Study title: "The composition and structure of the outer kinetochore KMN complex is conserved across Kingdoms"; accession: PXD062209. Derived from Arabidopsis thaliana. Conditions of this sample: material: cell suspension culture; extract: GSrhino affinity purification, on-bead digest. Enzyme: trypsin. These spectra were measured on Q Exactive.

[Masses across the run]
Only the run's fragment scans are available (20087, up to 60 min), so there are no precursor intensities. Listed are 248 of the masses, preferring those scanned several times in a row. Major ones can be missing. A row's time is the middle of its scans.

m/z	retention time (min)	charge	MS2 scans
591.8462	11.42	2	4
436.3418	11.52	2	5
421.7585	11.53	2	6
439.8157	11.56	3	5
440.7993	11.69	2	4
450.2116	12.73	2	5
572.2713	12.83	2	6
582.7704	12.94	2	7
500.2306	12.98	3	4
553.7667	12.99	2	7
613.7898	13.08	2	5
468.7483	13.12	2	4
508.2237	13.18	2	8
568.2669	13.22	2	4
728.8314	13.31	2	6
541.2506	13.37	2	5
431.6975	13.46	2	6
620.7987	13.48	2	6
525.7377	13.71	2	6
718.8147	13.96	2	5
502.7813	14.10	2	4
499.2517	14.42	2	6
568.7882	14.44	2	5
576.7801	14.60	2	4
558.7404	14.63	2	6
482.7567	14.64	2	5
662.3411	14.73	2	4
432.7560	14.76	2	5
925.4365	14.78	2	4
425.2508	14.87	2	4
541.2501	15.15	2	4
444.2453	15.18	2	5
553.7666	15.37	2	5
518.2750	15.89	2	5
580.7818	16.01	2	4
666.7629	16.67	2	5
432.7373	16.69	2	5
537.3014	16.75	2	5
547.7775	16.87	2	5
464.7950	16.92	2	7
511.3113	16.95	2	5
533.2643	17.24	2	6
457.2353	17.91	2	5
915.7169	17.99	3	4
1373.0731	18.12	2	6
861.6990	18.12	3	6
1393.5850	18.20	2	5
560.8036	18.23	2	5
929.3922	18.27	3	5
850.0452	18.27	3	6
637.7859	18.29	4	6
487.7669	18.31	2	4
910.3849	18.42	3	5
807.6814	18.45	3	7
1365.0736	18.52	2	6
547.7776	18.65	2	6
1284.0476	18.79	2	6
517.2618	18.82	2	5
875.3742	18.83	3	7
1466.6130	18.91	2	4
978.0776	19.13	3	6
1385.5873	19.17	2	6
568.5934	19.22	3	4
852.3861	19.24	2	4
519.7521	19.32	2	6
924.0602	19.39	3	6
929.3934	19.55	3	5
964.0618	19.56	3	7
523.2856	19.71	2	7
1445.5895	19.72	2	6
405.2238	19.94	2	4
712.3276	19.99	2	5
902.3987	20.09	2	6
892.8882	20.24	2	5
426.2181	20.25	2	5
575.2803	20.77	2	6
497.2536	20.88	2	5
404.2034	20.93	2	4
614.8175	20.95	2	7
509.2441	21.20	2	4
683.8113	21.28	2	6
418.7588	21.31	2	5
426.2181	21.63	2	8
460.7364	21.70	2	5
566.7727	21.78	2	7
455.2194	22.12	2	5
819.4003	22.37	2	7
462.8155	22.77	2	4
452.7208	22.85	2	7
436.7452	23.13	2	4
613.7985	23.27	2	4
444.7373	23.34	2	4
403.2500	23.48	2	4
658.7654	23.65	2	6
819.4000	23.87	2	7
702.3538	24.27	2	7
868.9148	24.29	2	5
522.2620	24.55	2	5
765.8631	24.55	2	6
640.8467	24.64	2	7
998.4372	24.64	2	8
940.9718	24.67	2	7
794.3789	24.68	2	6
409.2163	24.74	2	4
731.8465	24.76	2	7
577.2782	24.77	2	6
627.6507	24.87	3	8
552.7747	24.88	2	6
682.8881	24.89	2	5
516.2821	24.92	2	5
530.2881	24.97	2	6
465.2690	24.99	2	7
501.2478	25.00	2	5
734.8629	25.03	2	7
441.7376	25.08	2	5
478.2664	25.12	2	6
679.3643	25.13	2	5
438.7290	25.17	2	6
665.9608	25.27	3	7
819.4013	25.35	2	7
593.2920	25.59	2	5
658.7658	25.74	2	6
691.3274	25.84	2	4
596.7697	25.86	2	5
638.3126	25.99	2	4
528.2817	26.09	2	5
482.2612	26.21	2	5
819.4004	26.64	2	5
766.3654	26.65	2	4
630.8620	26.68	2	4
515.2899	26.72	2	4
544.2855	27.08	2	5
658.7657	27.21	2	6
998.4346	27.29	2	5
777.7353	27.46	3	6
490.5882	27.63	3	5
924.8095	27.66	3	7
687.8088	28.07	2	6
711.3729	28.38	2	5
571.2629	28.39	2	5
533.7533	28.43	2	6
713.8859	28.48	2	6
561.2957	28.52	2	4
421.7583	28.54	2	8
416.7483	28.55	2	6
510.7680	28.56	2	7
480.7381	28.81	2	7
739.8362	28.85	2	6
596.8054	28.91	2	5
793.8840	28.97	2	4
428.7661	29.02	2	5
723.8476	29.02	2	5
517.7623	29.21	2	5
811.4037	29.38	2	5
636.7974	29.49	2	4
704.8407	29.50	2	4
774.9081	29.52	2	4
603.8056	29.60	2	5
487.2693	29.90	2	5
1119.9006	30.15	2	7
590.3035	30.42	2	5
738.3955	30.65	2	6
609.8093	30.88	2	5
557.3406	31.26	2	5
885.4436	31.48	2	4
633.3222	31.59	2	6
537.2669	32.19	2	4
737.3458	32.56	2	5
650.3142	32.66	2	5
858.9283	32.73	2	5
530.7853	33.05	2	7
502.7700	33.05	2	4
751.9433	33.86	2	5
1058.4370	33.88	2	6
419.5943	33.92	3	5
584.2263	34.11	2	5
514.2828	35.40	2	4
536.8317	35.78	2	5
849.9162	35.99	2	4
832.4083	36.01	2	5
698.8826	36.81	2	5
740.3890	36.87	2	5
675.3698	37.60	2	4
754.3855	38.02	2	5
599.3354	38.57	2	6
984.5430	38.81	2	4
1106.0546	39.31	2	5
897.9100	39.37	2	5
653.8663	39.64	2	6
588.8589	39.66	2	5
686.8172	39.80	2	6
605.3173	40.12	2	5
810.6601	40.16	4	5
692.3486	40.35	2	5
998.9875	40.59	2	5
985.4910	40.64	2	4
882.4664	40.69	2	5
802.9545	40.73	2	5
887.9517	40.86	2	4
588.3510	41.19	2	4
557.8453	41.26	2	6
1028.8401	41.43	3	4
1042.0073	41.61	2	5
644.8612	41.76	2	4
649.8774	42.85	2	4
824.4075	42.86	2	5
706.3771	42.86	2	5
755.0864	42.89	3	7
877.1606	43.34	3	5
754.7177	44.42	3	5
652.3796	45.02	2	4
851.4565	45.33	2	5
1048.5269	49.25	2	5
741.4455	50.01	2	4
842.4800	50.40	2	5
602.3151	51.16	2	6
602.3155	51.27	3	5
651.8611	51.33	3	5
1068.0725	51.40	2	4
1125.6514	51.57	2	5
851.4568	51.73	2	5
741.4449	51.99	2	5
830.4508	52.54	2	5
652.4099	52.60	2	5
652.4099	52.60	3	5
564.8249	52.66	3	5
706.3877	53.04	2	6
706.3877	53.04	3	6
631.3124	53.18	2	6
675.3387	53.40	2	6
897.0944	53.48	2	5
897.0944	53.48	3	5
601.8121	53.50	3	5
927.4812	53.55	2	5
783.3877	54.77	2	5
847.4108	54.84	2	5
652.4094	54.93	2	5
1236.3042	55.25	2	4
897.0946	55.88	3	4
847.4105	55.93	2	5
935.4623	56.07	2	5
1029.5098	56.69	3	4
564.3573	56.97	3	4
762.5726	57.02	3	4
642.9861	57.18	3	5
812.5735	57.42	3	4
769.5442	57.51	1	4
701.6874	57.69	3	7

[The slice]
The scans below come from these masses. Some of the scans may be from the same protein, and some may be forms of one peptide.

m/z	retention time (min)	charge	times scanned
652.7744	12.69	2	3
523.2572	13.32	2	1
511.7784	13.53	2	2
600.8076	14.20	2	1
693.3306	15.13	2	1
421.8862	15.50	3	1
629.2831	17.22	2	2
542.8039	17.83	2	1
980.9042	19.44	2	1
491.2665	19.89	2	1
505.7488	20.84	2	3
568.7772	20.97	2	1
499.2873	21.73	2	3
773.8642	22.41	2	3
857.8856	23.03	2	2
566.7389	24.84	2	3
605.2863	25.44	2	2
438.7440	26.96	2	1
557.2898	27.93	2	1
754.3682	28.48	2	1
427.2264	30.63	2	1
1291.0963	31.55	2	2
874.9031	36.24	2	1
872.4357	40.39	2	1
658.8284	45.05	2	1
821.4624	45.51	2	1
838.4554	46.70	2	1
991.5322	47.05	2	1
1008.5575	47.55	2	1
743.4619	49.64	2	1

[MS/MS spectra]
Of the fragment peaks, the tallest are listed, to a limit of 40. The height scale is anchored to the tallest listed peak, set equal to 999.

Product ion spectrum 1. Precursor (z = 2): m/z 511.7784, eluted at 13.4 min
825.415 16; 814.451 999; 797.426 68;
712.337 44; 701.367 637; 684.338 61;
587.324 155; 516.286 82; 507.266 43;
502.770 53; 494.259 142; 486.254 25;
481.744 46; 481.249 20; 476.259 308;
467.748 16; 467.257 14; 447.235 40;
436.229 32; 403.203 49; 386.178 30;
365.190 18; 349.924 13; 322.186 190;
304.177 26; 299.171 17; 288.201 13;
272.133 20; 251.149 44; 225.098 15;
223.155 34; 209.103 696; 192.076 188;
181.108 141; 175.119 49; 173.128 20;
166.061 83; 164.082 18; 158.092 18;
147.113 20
Candidate sequences:
- AHLNAINNR (0.99)
Labelled peaks: y(1)-NH3 158.092 | y(1) 175.119 | a(2) 181.108 | b(2) 209.103 | int HL-CO 223.155 | int HL 251.149 | y(2)-NH3 272.133 | int LNA 299.171 | b(3)-H2O 304.177 | b(3) 322.186 | int HLN 365.190 | y(3)-NH3 386.178 | y(3) 403.203 | b(4) 436.229 | y(8)-NH3^2+ 467.748 | y(8)^2+ 476.259 | precursor-H2O^2+ 502.770 | b(5) 507.266 | y(4) 516.286 | y(5) 587.324 | y(6)-NH3 684.338 | y(6) 701.367 | y(7)-NH3 797.426 | y(7) 814.451

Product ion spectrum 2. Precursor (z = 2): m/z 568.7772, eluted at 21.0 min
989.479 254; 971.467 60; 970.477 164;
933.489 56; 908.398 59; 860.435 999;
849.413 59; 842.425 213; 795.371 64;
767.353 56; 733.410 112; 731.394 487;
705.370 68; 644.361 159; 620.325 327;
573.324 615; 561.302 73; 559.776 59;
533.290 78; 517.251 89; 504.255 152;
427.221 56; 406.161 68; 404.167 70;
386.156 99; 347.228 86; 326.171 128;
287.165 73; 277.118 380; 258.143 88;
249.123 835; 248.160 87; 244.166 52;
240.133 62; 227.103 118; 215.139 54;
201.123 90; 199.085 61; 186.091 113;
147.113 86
Candidate sequences:
- FEESAPEVTK (0.99)
Labelled peaks: y(1) 147.113 | int VT 201.123 | int PE 227.103 | y(2) 248.160 | a(2) 249.123 | b(2) 277.118 | y(5)^2+ 287.165 | int PEV 326.171 | y(3) 347.228 | b(3) 406.161 | int PEVT 427.221 | precursor-H2O^2+ 559.776 | y(5) 573.324 | y(6) 644.361 | y(7) 731.394 | y(8)-H2O 842.425 | y(8) 860.435 | y(9)-H2O 971.467 | y(9) 989.479

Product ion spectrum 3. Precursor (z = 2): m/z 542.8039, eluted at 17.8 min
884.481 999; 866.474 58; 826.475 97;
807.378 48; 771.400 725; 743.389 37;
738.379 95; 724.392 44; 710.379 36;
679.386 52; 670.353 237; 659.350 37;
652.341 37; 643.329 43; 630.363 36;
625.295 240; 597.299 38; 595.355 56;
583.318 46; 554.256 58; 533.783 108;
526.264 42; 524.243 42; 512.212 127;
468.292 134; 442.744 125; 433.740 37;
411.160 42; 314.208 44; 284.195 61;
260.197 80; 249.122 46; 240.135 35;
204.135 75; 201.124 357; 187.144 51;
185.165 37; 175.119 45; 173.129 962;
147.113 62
Candidate sequences:
- TVITSDHALK (0.99)
Labelled peaks: y(1) 147.113 | a(2) 173.129 | b(2) 201.124 | y(2) 260.197 | b(3) 314.208 | int SDHA 411.160 | y(8)-H2O^2+ 433.740 | y(8)^2+ 442.744 | y(4) 468.292 | y(5) 583.318 | y(6)-H2O 652.341 | y(6) 670.353 | y(7) 771.400 | y(8)-H2O 866.474 | y(8) 884.481

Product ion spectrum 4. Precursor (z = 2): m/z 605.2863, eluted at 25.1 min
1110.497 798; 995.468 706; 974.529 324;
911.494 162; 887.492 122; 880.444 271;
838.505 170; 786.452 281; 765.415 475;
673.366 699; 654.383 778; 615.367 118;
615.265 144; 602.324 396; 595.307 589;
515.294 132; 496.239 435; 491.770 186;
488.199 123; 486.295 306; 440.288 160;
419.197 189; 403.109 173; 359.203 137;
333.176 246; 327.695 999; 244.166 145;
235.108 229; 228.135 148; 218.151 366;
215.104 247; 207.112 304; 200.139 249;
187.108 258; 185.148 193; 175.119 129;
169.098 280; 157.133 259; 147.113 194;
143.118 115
Candidate sequences:
- VDDDGIVYDAK (0.99)
Labelled peaks: y(1) 147.113 | a(2) 187.108 | y(2)-H2O 200.139 | b(2) 215.104 | y(2) 218.151 | y(3) 333.176 | int DDDG 403.109 | y(4) 496.239 | y(5) 595.307 | b(6) 615.265 | y(7) 765.415 | y(8) 880.444 | y(9) 995.468 | y(10) 1110.497

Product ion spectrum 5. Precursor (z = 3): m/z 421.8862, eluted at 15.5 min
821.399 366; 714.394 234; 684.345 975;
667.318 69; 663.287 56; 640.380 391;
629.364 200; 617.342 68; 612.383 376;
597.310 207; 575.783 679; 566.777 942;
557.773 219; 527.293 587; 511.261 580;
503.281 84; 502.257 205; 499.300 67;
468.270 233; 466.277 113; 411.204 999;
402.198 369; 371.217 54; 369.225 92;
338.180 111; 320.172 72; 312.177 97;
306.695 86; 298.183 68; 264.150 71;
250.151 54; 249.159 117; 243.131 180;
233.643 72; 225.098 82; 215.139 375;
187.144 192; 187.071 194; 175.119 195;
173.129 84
Candidate sequences:
- LESLHSEGVHR (0.99)
Labelled peaks: y(1) 175.119 | int EG 187.071 | a(2) 215.139 | int HS 225.098 | b(2) 243.131 | y(2) 312.177 | int SLH-H2O 320.172 | int SLH 338.180 | y(7)-H2O^2+ 402.198 | y(7)^2+ 411.204 | y(4) 468.270 | y(9)-H2O^2+ 502.257 | y(9)^2+ 511.261 | y(10)-H2O^2+ 566.777 | y(10)^2+ 575.783 | y(5) 597.310 | y(6)-NH3 667.318 | y(6) 684.345 | y(7) 821.399

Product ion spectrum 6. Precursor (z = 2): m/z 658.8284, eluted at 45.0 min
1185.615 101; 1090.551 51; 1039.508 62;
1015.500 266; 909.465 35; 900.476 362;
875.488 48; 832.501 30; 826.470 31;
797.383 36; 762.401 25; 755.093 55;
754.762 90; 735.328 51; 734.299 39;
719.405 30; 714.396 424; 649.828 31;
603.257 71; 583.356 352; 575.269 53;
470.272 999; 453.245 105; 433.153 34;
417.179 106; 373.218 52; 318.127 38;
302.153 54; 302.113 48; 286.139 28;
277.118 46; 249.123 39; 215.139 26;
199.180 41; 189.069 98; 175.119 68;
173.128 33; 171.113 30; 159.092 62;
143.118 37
Candidate sequences:
- MGLDWMLPPTR (0.99)
Labelled peaks: int GL-CO 143.118 | imm(W) 159.092 | int GL 171.113 | y(1) 175.119 | b(2) 189.069 | int GLD 286.139 | int DW 302.113 | b(3) 302.153 | int WM 318.127 | y(3) 373.218 | b(4) 417.179 | int DWM 433.153 | y(4)-NH3 453.245 | y(4) 470.272 | y(5) 583.356 | b(5) 603.257 | precursor-H2O^2+ 649.828 | y(6) 714.396 | b(6) 734.299 | y(7) 900.476 | y(8) 1015.500 | y(10) 1185.615

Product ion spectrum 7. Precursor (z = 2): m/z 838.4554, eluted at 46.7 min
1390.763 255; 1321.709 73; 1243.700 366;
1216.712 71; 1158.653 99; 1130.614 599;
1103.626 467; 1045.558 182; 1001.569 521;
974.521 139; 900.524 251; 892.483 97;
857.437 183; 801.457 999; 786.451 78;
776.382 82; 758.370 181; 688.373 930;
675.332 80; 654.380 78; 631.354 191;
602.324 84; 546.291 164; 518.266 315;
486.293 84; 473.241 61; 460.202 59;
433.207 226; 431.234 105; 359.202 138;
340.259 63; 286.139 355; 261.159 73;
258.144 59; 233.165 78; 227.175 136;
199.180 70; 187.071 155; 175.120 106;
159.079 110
Candidate sequences:
- DAVFLETVIGLSQQR (0.99)
Labelled peaks: a(2) 159.079 | y(1) 175.120 | b(2) 187.071 | int FL-CO 233.165 | a(3) 258.144 | int FL 261.159 | b(3) 286.139 | y(3) 431.234 | b(4) 433.207 | y(4) 518.266 | b(5) 546.291 | y(5) 631.354 | b(6) 675.332 | y(6) 688.373 | b(7)-H2O 758.370 | b(7) 776.382 | y(7) 801.457 | b(8)-H2O 857.437 | y(8) 900.524 | y(9) 1001.569 | b(10) 1045.558 | y(10) 1130.614 | y(11) 1243.700 | y(12) 1390.763

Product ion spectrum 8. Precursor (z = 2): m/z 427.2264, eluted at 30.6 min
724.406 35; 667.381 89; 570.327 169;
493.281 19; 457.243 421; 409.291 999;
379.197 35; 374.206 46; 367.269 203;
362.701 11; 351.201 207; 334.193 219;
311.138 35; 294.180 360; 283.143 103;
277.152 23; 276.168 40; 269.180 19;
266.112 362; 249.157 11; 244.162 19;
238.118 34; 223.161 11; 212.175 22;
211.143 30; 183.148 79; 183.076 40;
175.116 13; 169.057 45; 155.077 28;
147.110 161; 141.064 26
Candidate sequences:
- EGPLYFK (0.99)
Labelled peaks: y(1) 147.110 | b(2)-H2O 169.057 | int PL-CO 183.148 | int PL 211.143 | b(3)-H2O 266.112 | y(2)-H2O 276.168 | y(2)-NH3 277.152 | int YF-CO 283.143 | y(2) 294.180 | int YF 311.138 | y(5)^2+ 334.193 | y(6)^2+ 362.701 | int PLY 374.206 | b(4)-H2O 379.197 | y(3) 457.243 | y(4) 570.327 | y(5) 667.381 | y(6) 724.406

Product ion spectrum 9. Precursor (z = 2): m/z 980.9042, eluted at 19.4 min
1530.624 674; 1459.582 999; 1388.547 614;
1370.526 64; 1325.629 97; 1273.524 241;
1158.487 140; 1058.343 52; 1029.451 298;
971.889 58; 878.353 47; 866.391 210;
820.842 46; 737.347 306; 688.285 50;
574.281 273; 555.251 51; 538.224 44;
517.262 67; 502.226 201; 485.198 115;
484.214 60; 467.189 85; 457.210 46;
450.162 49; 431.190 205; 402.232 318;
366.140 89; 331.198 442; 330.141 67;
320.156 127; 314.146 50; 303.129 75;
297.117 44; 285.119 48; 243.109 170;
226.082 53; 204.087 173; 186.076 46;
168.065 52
Candidate sequences:
- TSNQAADDEYEYGDAPSK (0.99)
Labelled peaks: int NQ 243.109 | b(3)-H2O 285.119 | b(3) 303.129 | int NQA 314.146 | int SNQ 330.141 | y(3) 331.198 | y(4) 402.232 | b(4) 431.190 | b(5)-H2O 484.214 | b(5)-NH3 485.198 | b(5) 502.226 | y(5) 517.262 | b(6)-H2O 555.251 | y(6) 574.281 | b(7) 688.285 | y(7) 737.347 | y(15)-H2O^2+ 820.842 | y(8) 866.391 | y(16)-NH3^2+ 878.353 | precursor-H2O^2+ 971.889 | y(9) 1029.451 | y(10) 1158.487 | y(11) 1273.524 | y(12) 1388.547 | y(13) 1459.582 | y(14) 1530.624

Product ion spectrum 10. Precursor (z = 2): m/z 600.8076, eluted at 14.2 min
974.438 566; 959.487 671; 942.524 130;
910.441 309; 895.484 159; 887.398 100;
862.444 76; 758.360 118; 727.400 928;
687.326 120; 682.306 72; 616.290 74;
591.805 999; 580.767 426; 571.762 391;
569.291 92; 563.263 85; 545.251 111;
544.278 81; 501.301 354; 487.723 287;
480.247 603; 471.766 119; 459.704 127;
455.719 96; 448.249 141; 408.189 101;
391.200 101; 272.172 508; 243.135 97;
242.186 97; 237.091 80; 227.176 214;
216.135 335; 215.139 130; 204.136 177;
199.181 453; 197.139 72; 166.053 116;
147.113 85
Candidate sequences:
- LISEAAAHM[Oxidation]NK (0.99)
Labelled peaks: y(1) 147.113 | a(2) 199.181 | b(2) 227.176 | y(3) 408.189 | y(9)^2+ 487.723 | y(4) 545.251 | precursor-H2O^2+ 591.805 | y(5) 616.290 | y(6) 687.326 | y(7) 758.360 | y(8) 887.398 | y(9)-CH4SO 910.441 | y(9) 974.438

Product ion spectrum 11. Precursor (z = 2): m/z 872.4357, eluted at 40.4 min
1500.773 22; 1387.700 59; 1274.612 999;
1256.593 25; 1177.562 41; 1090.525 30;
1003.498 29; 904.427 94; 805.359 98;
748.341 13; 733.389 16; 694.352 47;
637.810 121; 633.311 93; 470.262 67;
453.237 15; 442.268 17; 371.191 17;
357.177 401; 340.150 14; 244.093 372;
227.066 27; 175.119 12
Candidate sequences:
- DQLLPSSVVGDGGASWR (0.99)
Labelled peaks: y(1) 175.119 | b(2)-NH3 227.066 | b(2) 244.093 | b(3)-NH3 340.150 | b(3) 357.177 | int PSSV 371.191 | a(4) 442.268 | b(4)-NH3 453.237 | b(4) 470.262 | y(6) 633.311 | y(13)^2+ 637.810 | y(14)^2+ 694.352 | y(7) 748.341 | y(8) 805.359 | y(9) 904.427 | y(10) 1003.498 | y(11) 1090.525 | y(12) 1177.562 | y(13)-H2O 1256.593 | y(13) 1274.612 | y(14) 1387.700 | y(15) 1500.773

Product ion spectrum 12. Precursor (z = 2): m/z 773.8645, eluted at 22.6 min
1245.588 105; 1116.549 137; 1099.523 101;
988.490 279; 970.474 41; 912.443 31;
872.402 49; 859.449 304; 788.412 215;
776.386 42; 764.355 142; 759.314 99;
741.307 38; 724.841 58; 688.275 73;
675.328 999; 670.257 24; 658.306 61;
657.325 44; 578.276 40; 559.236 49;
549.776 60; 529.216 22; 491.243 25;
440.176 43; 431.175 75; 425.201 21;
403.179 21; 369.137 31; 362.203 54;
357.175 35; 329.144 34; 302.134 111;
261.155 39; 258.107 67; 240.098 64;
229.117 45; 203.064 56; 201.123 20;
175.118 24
Candidate sequences:
- SDVEQEALPSETNK (0.99)
Labelled peaks: int VE-CO 201.123 | b(2) 203.064 | int VE 229.117 | int EQ-H2O 240.098 | int EQ 258.107 | y(2) 261.155 | b(3) 302.134 | int QEA 329.144 | int VEQ 357.175 | y(3) 362.203 | a(4) 403.179 | b(4) 431.175 | y(4) 491.243 | y(10)-H2O^2+ 549.776 | b(5) 559.236 | y(5) 578.276 | y(6)-H2O 657.325 | y(6)-NH3 658.306 | y(6) 675.328 | b(6) 688.275 | b(7)-H2O 741.307 | b(7) 759.314 | y(7) 788.412 | y(8) 859.449 | b(8) 872.402 | y(9)-H2O 970.474 | y(9) 988.490 | y(10)-NH3 1099.523 | y(10) 1116.549 | y(11) 1245.588

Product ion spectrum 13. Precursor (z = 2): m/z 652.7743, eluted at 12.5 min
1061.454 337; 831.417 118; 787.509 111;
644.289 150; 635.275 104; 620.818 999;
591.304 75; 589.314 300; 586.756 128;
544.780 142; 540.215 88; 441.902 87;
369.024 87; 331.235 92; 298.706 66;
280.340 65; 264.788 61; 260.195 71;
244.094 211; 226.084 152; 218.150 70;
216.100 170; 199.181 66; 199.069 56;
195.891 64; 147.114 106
Candidate sequences:
- NEDDTDM[Oxidation]HLAK (0.98)
Labelled peaks: y(1) 147.114 | a(2) 216.100 | y(2) 218.150 | b(2)-H2O 226.084 | b(2) 244.094 | y(3) 331.235 | y(10)-H2O^2+ 586.756 | y(9) 1061.454

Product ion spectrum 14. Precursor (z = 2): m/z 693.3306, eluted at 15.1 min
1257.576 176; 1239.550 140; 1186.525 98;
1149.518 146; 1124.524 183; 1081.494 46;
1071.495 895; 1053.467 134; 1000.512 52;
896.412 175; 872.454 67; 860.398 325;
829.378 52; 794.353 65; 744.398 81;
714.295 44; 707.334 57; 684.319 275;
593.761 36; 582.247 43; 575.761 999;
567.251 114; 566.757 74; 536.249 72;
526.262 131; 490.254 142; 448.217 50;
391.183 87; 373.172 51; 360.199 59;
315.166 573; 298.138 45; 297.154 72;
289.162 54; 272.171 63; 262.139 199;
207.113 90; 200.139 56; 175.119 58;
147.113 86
Candidate sequences:
- KADPNPASDVEDK (0.99)
Labelled peaks: y(1) 147.113 | b(2) 200.139 | y(2) 262.139 | b(3)-H2O 297.154 | b(3)-NH3 298.138 | b(3) 315.166 | y(3)-H2O 373.172 | y(3) 391.183 | y(4) 490.254 | b(5) 526.262 | y(10)^2+ 536.249 | y(11)^2+ 593.761 | precursor-H2O^2+ 684.319 | y(8) 860.398 | b(9) 896.412 | y(10) 1071.495 | b(11) 1124.524 | y(11) 1186.525 | b(12) 1239.550
Likely co-fragmented peptide: VASEQQGEVVGQR [z=2] - y(1) 175.119 | y(3) 360.199 | y(7) 744.398 | y(8) 872.454 | y(9) 1000.512

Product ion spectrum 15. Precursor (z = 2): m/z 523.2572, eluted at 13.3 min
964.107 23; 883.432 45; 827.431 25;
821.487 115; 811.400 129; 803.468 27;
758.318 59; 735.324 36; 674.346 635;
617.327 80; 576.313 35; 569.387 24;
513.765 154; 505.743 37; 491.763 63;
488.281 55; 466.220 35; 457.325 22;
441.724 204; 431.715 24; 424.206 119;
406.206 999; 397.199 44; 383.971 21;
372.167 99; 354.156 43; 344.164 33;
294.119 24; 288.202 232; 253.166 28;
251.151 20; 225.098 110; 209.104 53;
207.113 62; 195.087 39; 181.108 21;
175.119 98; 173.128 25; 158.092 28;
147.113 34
Candidate sequences:
- YAHGEAELR (0.99)
Labelled peaks: y(1)-NH3 158.092 | y(1) 175.119 | int AH-CO 181.108 | int HG 195.087 | a(2) 207.113 | int AH 209.104 | y(2) 288.202 | b(3)-H2O 354.156 | b(3) 372.167 | y(7)-H2O^2+ 397.199 | y(7)^2+ 406.206 | y(8)^2+ 441.724 | y(4) 488.281 | y(5) 617.327 | y(6) 674.346 | b(7) 758.318 | y(7) 811.400

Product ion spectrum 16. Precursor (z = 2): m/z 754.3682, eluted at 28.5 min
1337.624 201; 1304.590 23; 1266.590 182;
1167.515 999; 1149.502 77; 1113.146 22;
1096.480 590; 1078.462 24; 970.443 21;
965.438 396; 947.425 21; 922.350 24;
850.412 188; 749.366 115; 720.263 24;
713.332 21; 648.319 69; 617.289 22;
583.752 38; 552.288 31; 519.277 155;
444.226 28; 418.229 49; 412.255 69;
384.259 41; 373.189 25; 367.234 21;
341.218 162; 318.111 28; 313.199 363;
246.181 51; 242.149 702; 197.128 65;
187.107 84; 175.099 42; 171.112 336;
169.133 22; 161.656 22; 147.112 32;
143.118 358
Candidate sequences:
- AVAVAMDTTETGDVK (0.99)
Labelled peaks: a(2) 143.118 | y(1) 147.112 | b(2) 171.112 | b(3) 242.149 | y(2) 246.181 | int AMD 318.111 | b(4) 341.218 | int AVAM 373.189 | a(5) 384.259 | b(5) 412.255 | y(4) 418.229 | y(5) 519.277 | y(6) 648.319 | y(7) 749.366 | y(8) 850.412 | y(9)-H2O 947.425 | y(9) 965.438 | y(10)-H2O 1078.462 | y(10) 1096.480 | y(11)-H2O 1149.502 | y(11) 1167.515 | y(12) 1266.590 | y(13) 1337.624

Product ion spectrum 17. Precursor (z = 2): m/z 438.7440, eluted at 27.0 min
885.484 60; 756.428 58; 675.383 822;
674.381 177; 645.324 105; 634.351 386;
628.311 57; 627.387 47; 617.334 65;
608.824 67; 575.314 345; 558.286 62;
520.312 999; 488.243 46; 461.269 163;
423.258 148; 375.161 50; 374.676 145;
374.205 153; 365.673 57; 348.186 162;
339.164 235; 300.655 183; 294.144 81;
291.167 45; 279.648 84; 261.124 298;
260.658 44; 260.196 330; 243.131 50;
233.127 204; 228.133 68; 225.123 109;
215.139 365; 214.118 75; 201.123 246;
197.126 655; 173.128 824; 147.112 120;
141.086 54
Candidate sequences:
- ELNPYLK (0.99)
Labelled peaks: y(1) 147.112 | a(2) 215.139 | b(2)-H2O 225.123 | b(2) 243.131 | y(2) 260.196 | y(4)^2+ 260.658 | b(3)-H2O 339.164 | int PYL 374.205 | int NPY 375.161 | y(3) 423.258 | y(4) 520.312 | y(5)-NH3 617.334 | y(5) 634.351

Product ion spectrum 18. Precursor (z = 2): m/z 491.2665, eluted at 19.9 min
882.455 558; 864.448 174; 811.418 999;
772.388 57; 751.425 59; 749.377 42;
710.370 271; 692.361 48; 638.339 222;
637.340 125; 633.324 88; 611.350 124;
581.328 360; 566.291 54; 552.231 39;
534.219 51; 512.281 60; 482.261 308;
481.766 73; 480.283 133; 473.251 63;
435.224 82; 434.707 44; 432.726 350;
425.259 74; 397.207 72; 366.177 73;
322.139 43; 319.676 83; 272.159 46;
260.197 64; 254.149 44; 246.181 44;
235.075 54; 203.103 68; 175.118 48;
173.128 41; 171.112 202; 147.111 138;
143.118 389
Candidate sequences:
- VATETGYLK (0.99)
Labelled peaks: a(2) 143.118 | y(1) 147.111 | b(2) 171.112 | b(3)-H2O 254.149 | y(2) 260.197 | b(3) 272.159 | int TGY 322.139 | y(7)-H2O^2+ 397.207 | y(8)-H2O^2+ 432.726 | int TGYL 435.224 | y(4) 480.283 | precursor-H2O^2+ 482.261 | y(5) 581.328 | y(6)-H2O 692.361 | y(6) 710.370 | y(7) 811.418 | y(8)-H2O 864.448 | y(8) 882.455

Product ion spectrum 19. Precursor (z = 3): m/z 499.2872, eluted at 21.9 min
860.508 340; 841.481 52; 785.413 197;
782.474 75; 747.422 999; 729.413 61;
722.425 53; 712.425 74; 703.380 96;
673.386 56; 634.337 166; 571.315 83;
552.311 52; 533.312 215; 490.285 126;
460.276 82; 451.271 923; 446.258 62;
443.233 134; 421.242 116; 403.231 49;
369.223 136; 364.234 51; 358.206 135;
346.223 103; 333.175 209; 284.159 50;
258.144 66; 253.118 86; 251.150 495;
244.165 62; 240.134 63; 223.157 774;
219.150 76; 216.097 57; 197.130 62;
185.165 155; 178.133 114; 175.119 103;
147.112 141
Candidate sequences: not identified
Part of the spectrum fits: HILTSIGEK [z=2] - y(1) 147.112 | b(2) 251.150 | y(3) 333.175 | b(3) 364.234 | y(4) 446.258 | b(5) 552.311 | y(6) 634.337 | b(7) 722.425 | y(7) 747.422 | y(8) 860.508

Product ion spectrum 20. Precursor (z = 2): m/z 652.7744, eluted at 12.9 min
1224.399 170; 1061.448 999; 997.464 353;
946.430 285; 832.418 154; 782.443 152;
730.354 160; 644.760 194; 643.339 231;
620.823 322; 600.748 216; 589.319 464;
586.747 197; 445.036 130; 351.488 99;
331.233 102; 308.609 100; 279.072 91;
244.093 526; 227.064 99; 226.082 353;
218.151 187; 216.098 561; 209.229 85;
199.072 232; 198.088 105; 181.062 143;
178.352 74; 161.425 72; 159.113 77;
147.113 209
Same precursor as scan 13 and at about the same time. The peaks in common include that scan's b(2), y(1), y(2), y(3) and y(9).
Candidate sequences:
- NEDDTDM[Oxidation]HLAK (0.98)
Labelled peaks: y(1) 147.113 | a(2) 216.098 | y(2) 218.151 | b(2)-H2O 226.082 | b(2)-NH3 227.064 | b(2) 244.093 | y(3) 331.233 | y(10)-H2O^2+ 586.747 | y(6) 730.354 | y(8) 946.430 | y(9)-CH4SO 997.464 | y(9) 1061.448

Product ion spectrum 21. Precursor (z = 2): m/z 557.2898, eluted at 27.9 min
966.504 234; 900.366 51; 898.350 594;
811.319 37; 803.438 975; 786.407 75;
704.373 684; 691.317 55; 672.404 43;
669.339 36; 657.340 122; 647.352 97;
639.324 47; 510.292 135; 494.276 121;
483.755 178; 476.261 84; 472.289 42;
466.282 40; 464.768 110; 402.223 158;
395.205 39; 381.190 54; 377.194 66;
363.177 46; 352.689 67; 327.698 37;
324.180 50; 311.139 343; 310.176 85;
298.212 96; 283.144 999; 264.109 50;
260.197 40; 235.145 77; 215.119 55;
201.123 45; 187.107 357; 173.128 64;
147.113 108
Candidate sequences:
- FYVGHSIYK (0.99)
Labelled peaks: y(1) 147.113 | int SI-CO 173.128 | int SI 201.123 | a(2) 283.144 | y(2) 310.176 | b(2) 311.139 | y(5)^2+ 324.180 | y(6)^2+ 352.689 | int VGHS 381.190 | int GHSI 395.205 | y(7)^2+ 402.223 | y(8)^2+ 483.755 | y(4) 510.292 | y(5) 647.352 | b(6) 691.317 | y(6) 704.373 | y(7) 803.438 | y(8) 966.504

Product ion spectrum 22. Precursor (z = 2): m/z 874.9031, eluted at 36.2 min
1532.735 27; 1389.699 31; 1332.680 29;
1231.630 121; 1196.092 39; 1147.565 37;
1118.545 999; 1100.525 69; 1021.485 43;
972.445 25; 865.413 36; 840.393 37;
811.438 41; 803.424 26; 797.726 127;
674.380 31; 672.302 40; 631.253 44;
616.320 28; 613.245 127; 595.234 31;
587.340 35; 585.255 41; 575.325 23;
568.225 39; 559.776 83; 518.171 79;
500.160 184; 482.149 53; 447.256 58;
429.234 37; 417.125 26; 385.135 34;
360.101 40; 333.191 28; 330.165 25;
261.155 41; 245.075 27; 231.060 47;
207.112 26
Candidate sequences:
- DDEGTLPSMENLSVNK (0.99)
Labelled peaks: b(2) 231.060 | int DE 245.075 | y(2) 261.155 | b(3) 360.101 | b(4) 417.125 | y(4) 447.256 | b(5)-H2O 500.160 | b(5) 518.171 | y(10)^2+ 559.776 | b(6)-H2O 613.245 | y(11)^2+ 616.320 | b(6) 631.253 | int PSMENL 672.302 | y(6) 674.380 | y(7) 803.424 | y(9) 1021.485 | y(10)-H2O 1100.525 | y(10) 1118.545 | y(11) 1231.630 | y(12) 1332.680 | y(13) 1389.699

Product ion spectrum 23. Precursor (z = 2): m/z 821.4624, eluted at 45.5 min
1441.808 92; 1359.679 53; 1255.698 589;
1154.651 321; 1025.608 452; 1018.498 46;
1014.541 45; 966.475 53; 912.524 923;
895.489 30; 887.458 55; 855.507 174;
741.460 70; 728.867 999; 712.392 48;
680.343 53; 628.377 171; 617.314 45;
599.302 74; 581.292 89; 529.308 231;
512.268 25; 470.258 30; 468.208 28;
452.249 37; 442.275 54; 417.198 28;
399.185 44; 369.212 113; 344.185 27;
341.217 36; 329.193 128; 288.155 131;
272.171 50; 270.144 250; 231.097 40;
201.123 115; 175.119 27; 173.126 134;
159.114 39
Candidate sequences:
- SLSVTEIGNLVSLGPR (0.99)
Labelled peaks: a(2) 173.126 | y(1) 175.119 | b(2) 201.123 | int TE 231.097 | b(3)-H2O 270.144 | y(2) 272.171 | b(3) 288.155 | y(3) 329.193 | b(4)-H2O 369.212 | int SVTE 417.198 | y(4) 442.275 | b(5)-H2O 470.258 | y(5) 529.308 | b(6)-H2O 599.302 | b(6) 617.314 | y(6) 628.377 | b(7)-H2O 712.392 | y(7) 741.460 | y(8) 855.507 | y(9) 912.524 | b(10) 1014.541 | y(10) 1025.608 | y(11) 1154.651 | y(12) 1255.698 | y(14) 1441.808

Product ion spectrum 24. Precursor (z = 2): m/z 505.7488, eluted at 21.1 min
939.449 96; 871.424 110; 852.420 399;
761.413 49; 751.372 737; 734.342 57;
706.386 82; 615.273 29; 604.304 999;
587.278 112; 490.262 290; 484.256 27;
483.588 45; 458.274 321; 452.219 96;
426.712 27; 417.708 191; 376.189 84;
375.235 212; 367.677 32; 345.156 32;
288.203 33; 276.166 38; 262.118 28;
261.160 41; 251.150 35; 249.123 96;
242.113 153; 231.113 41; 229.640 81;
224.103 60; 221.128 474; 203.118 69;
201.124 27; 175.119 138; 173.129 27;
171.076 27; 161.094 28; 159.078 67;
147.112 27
Candidate sequences:
- ASTFNDSLR (0.99)
Labelled peaks: b(2) 159.078 | int SL-CO 173.129 | y(1) 175.119 | int SL 201.124 | int TF-CO 221.128 | int TF-H2O 231.113 | b(3)-H2O 242.113 | int TF 249.123 | int FN 262.118 | y(2) 288.203 | y(6)-NH3^2+ 367.677 | y(3) 375.235 | y(6)^2+ 376.189 | y(7)-H2O^2+ 417.708 | y(7)^2+ 426.712 | y(4) 490.262 | y(5)-NH3 587.278 | y(5) 604.304 | y(6)-NH3 734.342 | y(6) 751.372 | y(7) 852.420 | y(8) 939.449

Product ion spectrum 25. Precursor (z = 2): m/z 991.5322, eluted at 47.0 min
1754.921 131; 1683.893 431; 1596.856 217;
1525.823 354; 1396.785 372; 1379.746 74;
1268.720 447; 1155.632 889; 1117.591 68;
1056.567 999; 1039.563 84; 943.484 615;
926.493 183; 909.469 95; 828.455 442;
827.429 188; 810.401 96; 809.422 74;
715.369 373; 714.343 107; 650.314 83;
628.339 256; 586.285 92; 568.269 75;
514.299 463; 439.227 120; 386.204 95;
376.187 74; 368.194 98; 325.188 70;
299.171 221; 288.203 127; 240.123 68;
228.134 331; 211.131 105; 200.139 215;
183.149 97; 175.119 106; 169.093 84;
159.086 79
Candidate sequences:
- NLASAEQLVLDLSNPELR (0.99)
Labelled peaks: y(1) 175.119 | a(2) 200.139 | b(2) 228.134 | y(2) 288.203 | b(3) 299.171 | b(4)-H2O 368.194 | b(4) 386.204 | b(5)-H2O 439.227 | y(4) 514.299 | b(6)-H2O 568.269 | b(6) 586.285 | y(5) 628.339 | b(7) 714.343 | y(6) 715.369 | b(8)-H2O 809.422 | b(8)-NH3 810.401 | b(8) 827.429 | y(7) 828.455 | b(9)-NH3 909.469 | b(9) 926.493 | y(8) 943.484 | y(9) 1056.567 | y(10) 1155.632 | y(11) 1268.720 | y(12)-NH3 1379.746 | y(12) 1396.785 | y(13) 1525.823 | y(14) 1596.856 | y(15) 1683.893 | y(16) 1754.921

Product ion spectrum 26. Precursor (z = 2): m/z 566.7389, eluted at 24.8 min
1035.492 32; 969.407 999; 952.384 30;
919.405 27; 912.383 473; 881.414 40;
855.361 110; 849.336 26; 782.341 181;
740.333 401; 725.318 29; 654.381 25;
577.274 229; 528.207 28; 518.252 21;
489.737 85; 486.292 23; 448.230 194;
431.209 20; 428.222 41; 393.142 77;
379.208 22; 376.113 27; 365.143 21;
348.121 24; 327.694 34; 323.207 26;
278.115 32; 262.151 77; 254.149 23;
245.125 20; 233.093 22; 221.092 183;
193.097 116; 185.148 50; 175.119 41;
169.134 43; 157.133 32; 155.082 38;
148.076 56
Candidate sequences:
- YGGDYEWSR (0.99)
Labelled peaks: y(1) 175.119 | a(2) 193.097 | b(2) 221.092 | y(2)-NH3 245.125 | y(2) 262.151 | b(3) 278.115 | a(4) 365.143 | b(4) 393.142 | y(3)-NH3 431.209 | y(3) 448.230 | y(4) 577.274 | y(5) 740.333 | y(6) 855.361 | y(7) 912.383 | y(8)-NH3 952.384 | y(8) 969.407

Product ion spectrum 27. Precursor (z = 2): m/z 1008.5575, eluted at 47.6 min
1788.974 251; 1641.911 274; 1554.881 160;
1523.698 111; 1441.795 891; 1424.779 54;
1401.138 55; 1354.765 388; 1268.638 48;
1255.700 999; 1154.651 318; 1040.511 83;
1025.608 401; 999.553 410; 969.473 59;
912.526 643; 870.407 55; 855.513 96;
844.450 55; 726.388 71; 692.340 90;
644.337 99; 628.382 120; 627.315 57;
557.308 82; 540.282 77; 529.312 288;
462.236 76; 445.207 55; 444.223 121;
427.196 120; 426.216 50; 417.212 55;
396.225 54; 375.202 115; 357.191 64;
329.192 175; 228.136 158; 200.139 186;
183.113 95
Against scan 23, the neutral mass is about 374.19 Da heavier. Recurring here: scan 23's y(5), y(6), y(8), y(9), y(10), y(11), y(12) and y(14).
Candidate sequences:
- QVFSLSVTEIGNLVSLGPR (0.99)
Labelled peaks: a(2) 200.139 | b(2) 228.136 | y(3) 329.192 | b(3)-H2O 357.191 | b(3) 375.202 | b(4)-H2O 444.223 | b(4)-NH3 445.207 | b(4) 462.236 | y(5) 529.312 | b(5)-H2O 557.308 | y(6) 628.382 | b(6)-H2O 644.337 | b(8)-H2O 844.450 | y(8) 855.513 | y(9) 912.526 | precursor-H2O^2+ 999.553 | y(10) 1025.608 | y(11) 1154.651 | y(12) 1255.700 | y(13) 1354.765 | y(14)-NH3 1424.779 | y(14) 1441.795 | y(15) 1554.881 | y(16) 1641.911 | y(17) 1788.974

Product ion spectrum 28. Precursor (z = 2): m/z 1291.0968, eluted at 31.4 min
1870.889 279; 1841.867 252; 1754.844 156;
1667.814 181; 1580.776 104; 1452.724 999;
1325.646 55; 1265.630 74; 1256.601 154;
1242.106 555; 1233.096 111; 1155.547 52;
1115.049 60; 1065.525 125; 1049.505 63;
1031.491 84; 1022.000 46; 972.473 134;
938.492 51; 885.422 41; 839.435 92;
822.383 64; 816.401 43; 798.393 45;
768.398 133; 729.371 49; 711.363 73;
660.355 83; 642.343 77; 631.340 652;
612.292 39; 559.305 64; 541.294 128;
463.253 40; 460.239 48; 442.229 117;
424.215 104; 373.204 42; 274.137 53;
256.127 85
Candidate sequences: unknown

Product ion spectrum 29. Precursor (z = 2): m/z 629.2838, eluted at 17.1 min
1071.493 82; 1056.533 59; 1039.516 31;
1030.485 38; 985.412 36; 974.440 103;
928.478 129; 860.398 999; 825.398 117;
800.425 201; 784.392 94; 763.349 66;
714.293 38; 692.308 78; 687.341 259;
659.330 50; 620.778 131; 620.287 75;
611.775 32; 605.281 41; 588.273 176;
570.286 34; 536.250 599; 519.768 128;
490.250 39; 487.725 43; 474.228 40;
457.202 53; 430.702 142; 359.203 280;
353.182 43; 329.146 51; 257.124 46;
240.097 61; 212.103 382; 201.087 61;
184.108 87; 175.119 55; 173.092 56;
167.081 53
Relative to scan 14, this peptide measures about 128.09 Da lighter. The peaks in common include scan 14's y(4), y(8), y(10) and y(10)^2+.
Candidate sequences:
- ADPNPASDVEDK (0.99)
Labelled peaks: int PN-CO 184.108 | int PN 212.103 | y(8)^2+ 430.702 | y(9)^2+ 487.725 | y(4) 490.250 | y(10)^2+ 536.250 | y(5) 605.281 | y(6) 692.308 | y(7) 763.349 | y(8) 860.398 | y(9) 974.440 | y(10) 1071.493
Likely co-fragmented peptide: AEQQLVNDPSR [z=2] - y(1) 175.119 | b(2) 201.087 | b(3) 329.146 | y(3) 359.203 | b(4) 457.202 | y(4) 474.228 | b(5) 570.286 | y(5) 588.273 | y(6) 687.341 | y(7) 800.425 | y(8) 928.478

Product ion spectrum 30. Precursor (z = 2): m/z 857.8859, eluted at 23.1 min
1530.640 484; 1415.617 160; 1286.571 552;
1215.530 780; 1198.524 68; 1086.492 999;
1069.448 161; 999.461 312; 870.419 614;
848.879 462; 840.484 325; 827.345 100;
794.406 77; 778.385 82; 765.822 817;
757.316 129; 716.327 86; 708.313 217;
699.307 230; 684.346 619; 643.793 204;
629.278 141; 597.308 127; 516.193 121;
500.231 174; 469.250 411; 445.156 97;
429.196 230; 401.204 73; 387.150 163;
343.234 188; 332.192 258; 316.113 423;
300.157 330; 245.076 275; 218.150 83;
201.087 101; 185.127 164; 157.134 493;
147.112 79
Candidate sequences:
- AIDEAESEWSQHNAK (0.99)
Labelled peaks: y(1) 147.112 | a(2) 157.134 | b(2) 185.127 | int EA 201.087 | y(2) 218.150 | int DE 245.076 | b(3) 300.157 | int DEA 316.113 | y(3) 332.192 | a(4) 401.204 | b(4) 429.196 | int DEAE 445.156 | y(4) 469.250 | b(5) 500.231 | y(5) 597.308 | b(6) 629.278 | y(11)^2+ 643.793 | y(6) 684.346 | y(12)-H2O^2+ 699.307 | y(12)^2+ 708.313 | y(13)-NH3^2+ 757.316 | y(13)^2+ 765.822 | b(8)-H2O 827.345 | precursor-H2O^2+ 848.879 | y(7) 870.419 | y(8) 999.461 | y(9) 1086.492 | y(10) 1215.530 | y(11) 1286.571 | y(12) 1415.617 | y(13) 1530.640

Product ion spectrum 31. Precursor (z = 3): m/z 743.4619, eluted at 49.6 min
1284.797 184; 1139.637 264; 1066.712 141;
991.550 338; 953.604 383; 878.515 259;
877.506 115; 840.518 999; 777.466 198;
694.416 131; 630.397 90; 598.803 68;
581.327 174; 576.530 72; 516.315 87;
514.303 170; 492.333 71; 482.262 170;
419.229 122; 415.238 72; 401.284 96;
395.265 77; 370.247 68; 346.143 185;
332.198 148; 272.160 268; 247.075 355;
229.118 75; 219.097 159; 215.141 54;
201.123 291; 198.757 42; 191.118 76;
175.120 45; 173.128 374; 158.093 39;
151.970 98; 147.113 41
Candidate sequences: none found
Part of the spectrum fits: TVAFLLPAIEAVIK [z=2] - y(1) 147.113 | b(2) 201.123 | b(3) 272.160 | b(4) 419.229 | y(8) 840.518 | y(9) 953.604 | y(12) 1284.797

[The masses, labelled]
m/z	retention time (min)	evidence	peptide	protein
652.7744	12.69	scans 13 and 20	NEDDTDM[Oxidation]HLAK	F14G9.10
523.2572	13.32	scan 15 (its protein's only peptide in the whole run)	YAHGEAELR	At2g28450 (rests on one peptide)
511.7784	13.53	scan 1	AHLNAINNR	F14G9.10
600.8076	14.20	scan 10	LISEAAAHM[Oxidation]NK	F14G9.10
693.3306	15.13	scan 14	KADPNPASDVEDK	F14G9.10
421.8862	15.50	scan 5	LESLHSEGVHR	DUF7798 domain-containing protein (A0A178VMJ6)
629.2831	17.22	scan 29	ADPNPASDVEDK	F14G9.10
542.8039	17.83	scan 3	TVITSDHALK	LPD1 (or a close relative)
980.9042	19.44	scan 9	TSNQAADDEYEYGDAPSK	F14G9.10
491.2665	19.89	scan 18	VATETGYLK	Uncharacterized protein (A0A178V2S0)
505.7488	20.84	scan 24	ASTFNDSLR	DUF7798 domain-containing protein (A0A178VMJ6)
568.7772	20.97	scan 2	FEESAPEVTK	F14G9.10
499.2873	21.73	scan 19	unassigned	-
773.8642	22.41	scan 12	SDVEQEALPSETNK	F14G9.10
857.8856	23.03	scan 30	AIDEAESEWSQHNAK	F14G9.10
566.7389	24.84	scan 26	YGGDYEWSR	WHY3
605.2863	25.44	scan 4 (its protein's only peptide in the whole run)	VDDDGIVYDAK	APC6 (rests on one peptide)
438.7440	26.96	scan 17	ELNPYLK	F14G9.10
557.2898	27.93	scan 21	FYVGHSIYK	WHY3 (or a close relative)
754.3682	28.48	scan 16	AVAVAMDTTETGDVK	Uncharacterized protein (A0A178V2S0)
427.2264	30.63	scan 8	EGPLYFK	F14G9.10
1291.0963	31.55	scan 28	unassigned	-
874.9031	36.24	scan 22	DDEGTLPSMENLSVNK	F14G9.10
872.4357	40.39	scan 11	DQLLPSSVVGDGGASWR	F14G9.10
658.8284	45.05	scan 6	MGLDWMLPPTR	F14G9.10
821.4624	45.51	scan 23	SLSVTEIGNLVSLGPR	WHY3
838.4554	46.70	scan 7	DAVFLETVIGLSQQR	F14G9.10
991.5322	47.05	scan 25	NLASAEQLVLDLSNPELR	Cell differentiation protein RCD1 homolog (A0A384KHS9)
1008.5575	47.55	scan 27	QVFSLSVTEIGNLVSLGPR	WHY3
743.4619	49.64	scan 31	unassigned	-

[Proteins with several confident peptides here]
- Scans 1, 2, 6, 7, 8, 9, 10, 11, 12, 13, 14, 17, 20, 22, 29 and 30: 15 peptides of Uncharacterized protein F14G9.10 (F14G9.10, Q9C7K4). These scans cover residues 193-226, 231-237, 255-271, 317-325, 389-399, 430-459, 520-530, 540-557, 660-674, 691-697 and 699-713 of its 807 residues.
- Scans 5 and 24: 2 peptides of DUF7798 domain-containing protein (At2g15860, A0A178VMJ6). These scans cover residues 361-371 and 475-483 of its 512 residues.
- Scans 16 and 18: 2 peptides of Uncharacterized protein (At4g27380, A0A178V2S0). These scans cover residues 69-83 and 93-101 of its 156 residues.
- Scans 21, 23, 26 and 27: 4 peptides of Single-stranded DNA-binding protein WHY3, chloroplastic (WHY3, Q66GR6). These scans cover residues 85-93, 142-160 and 260-268 of its 268 residues. 1 of the peptides could also come from a close relative.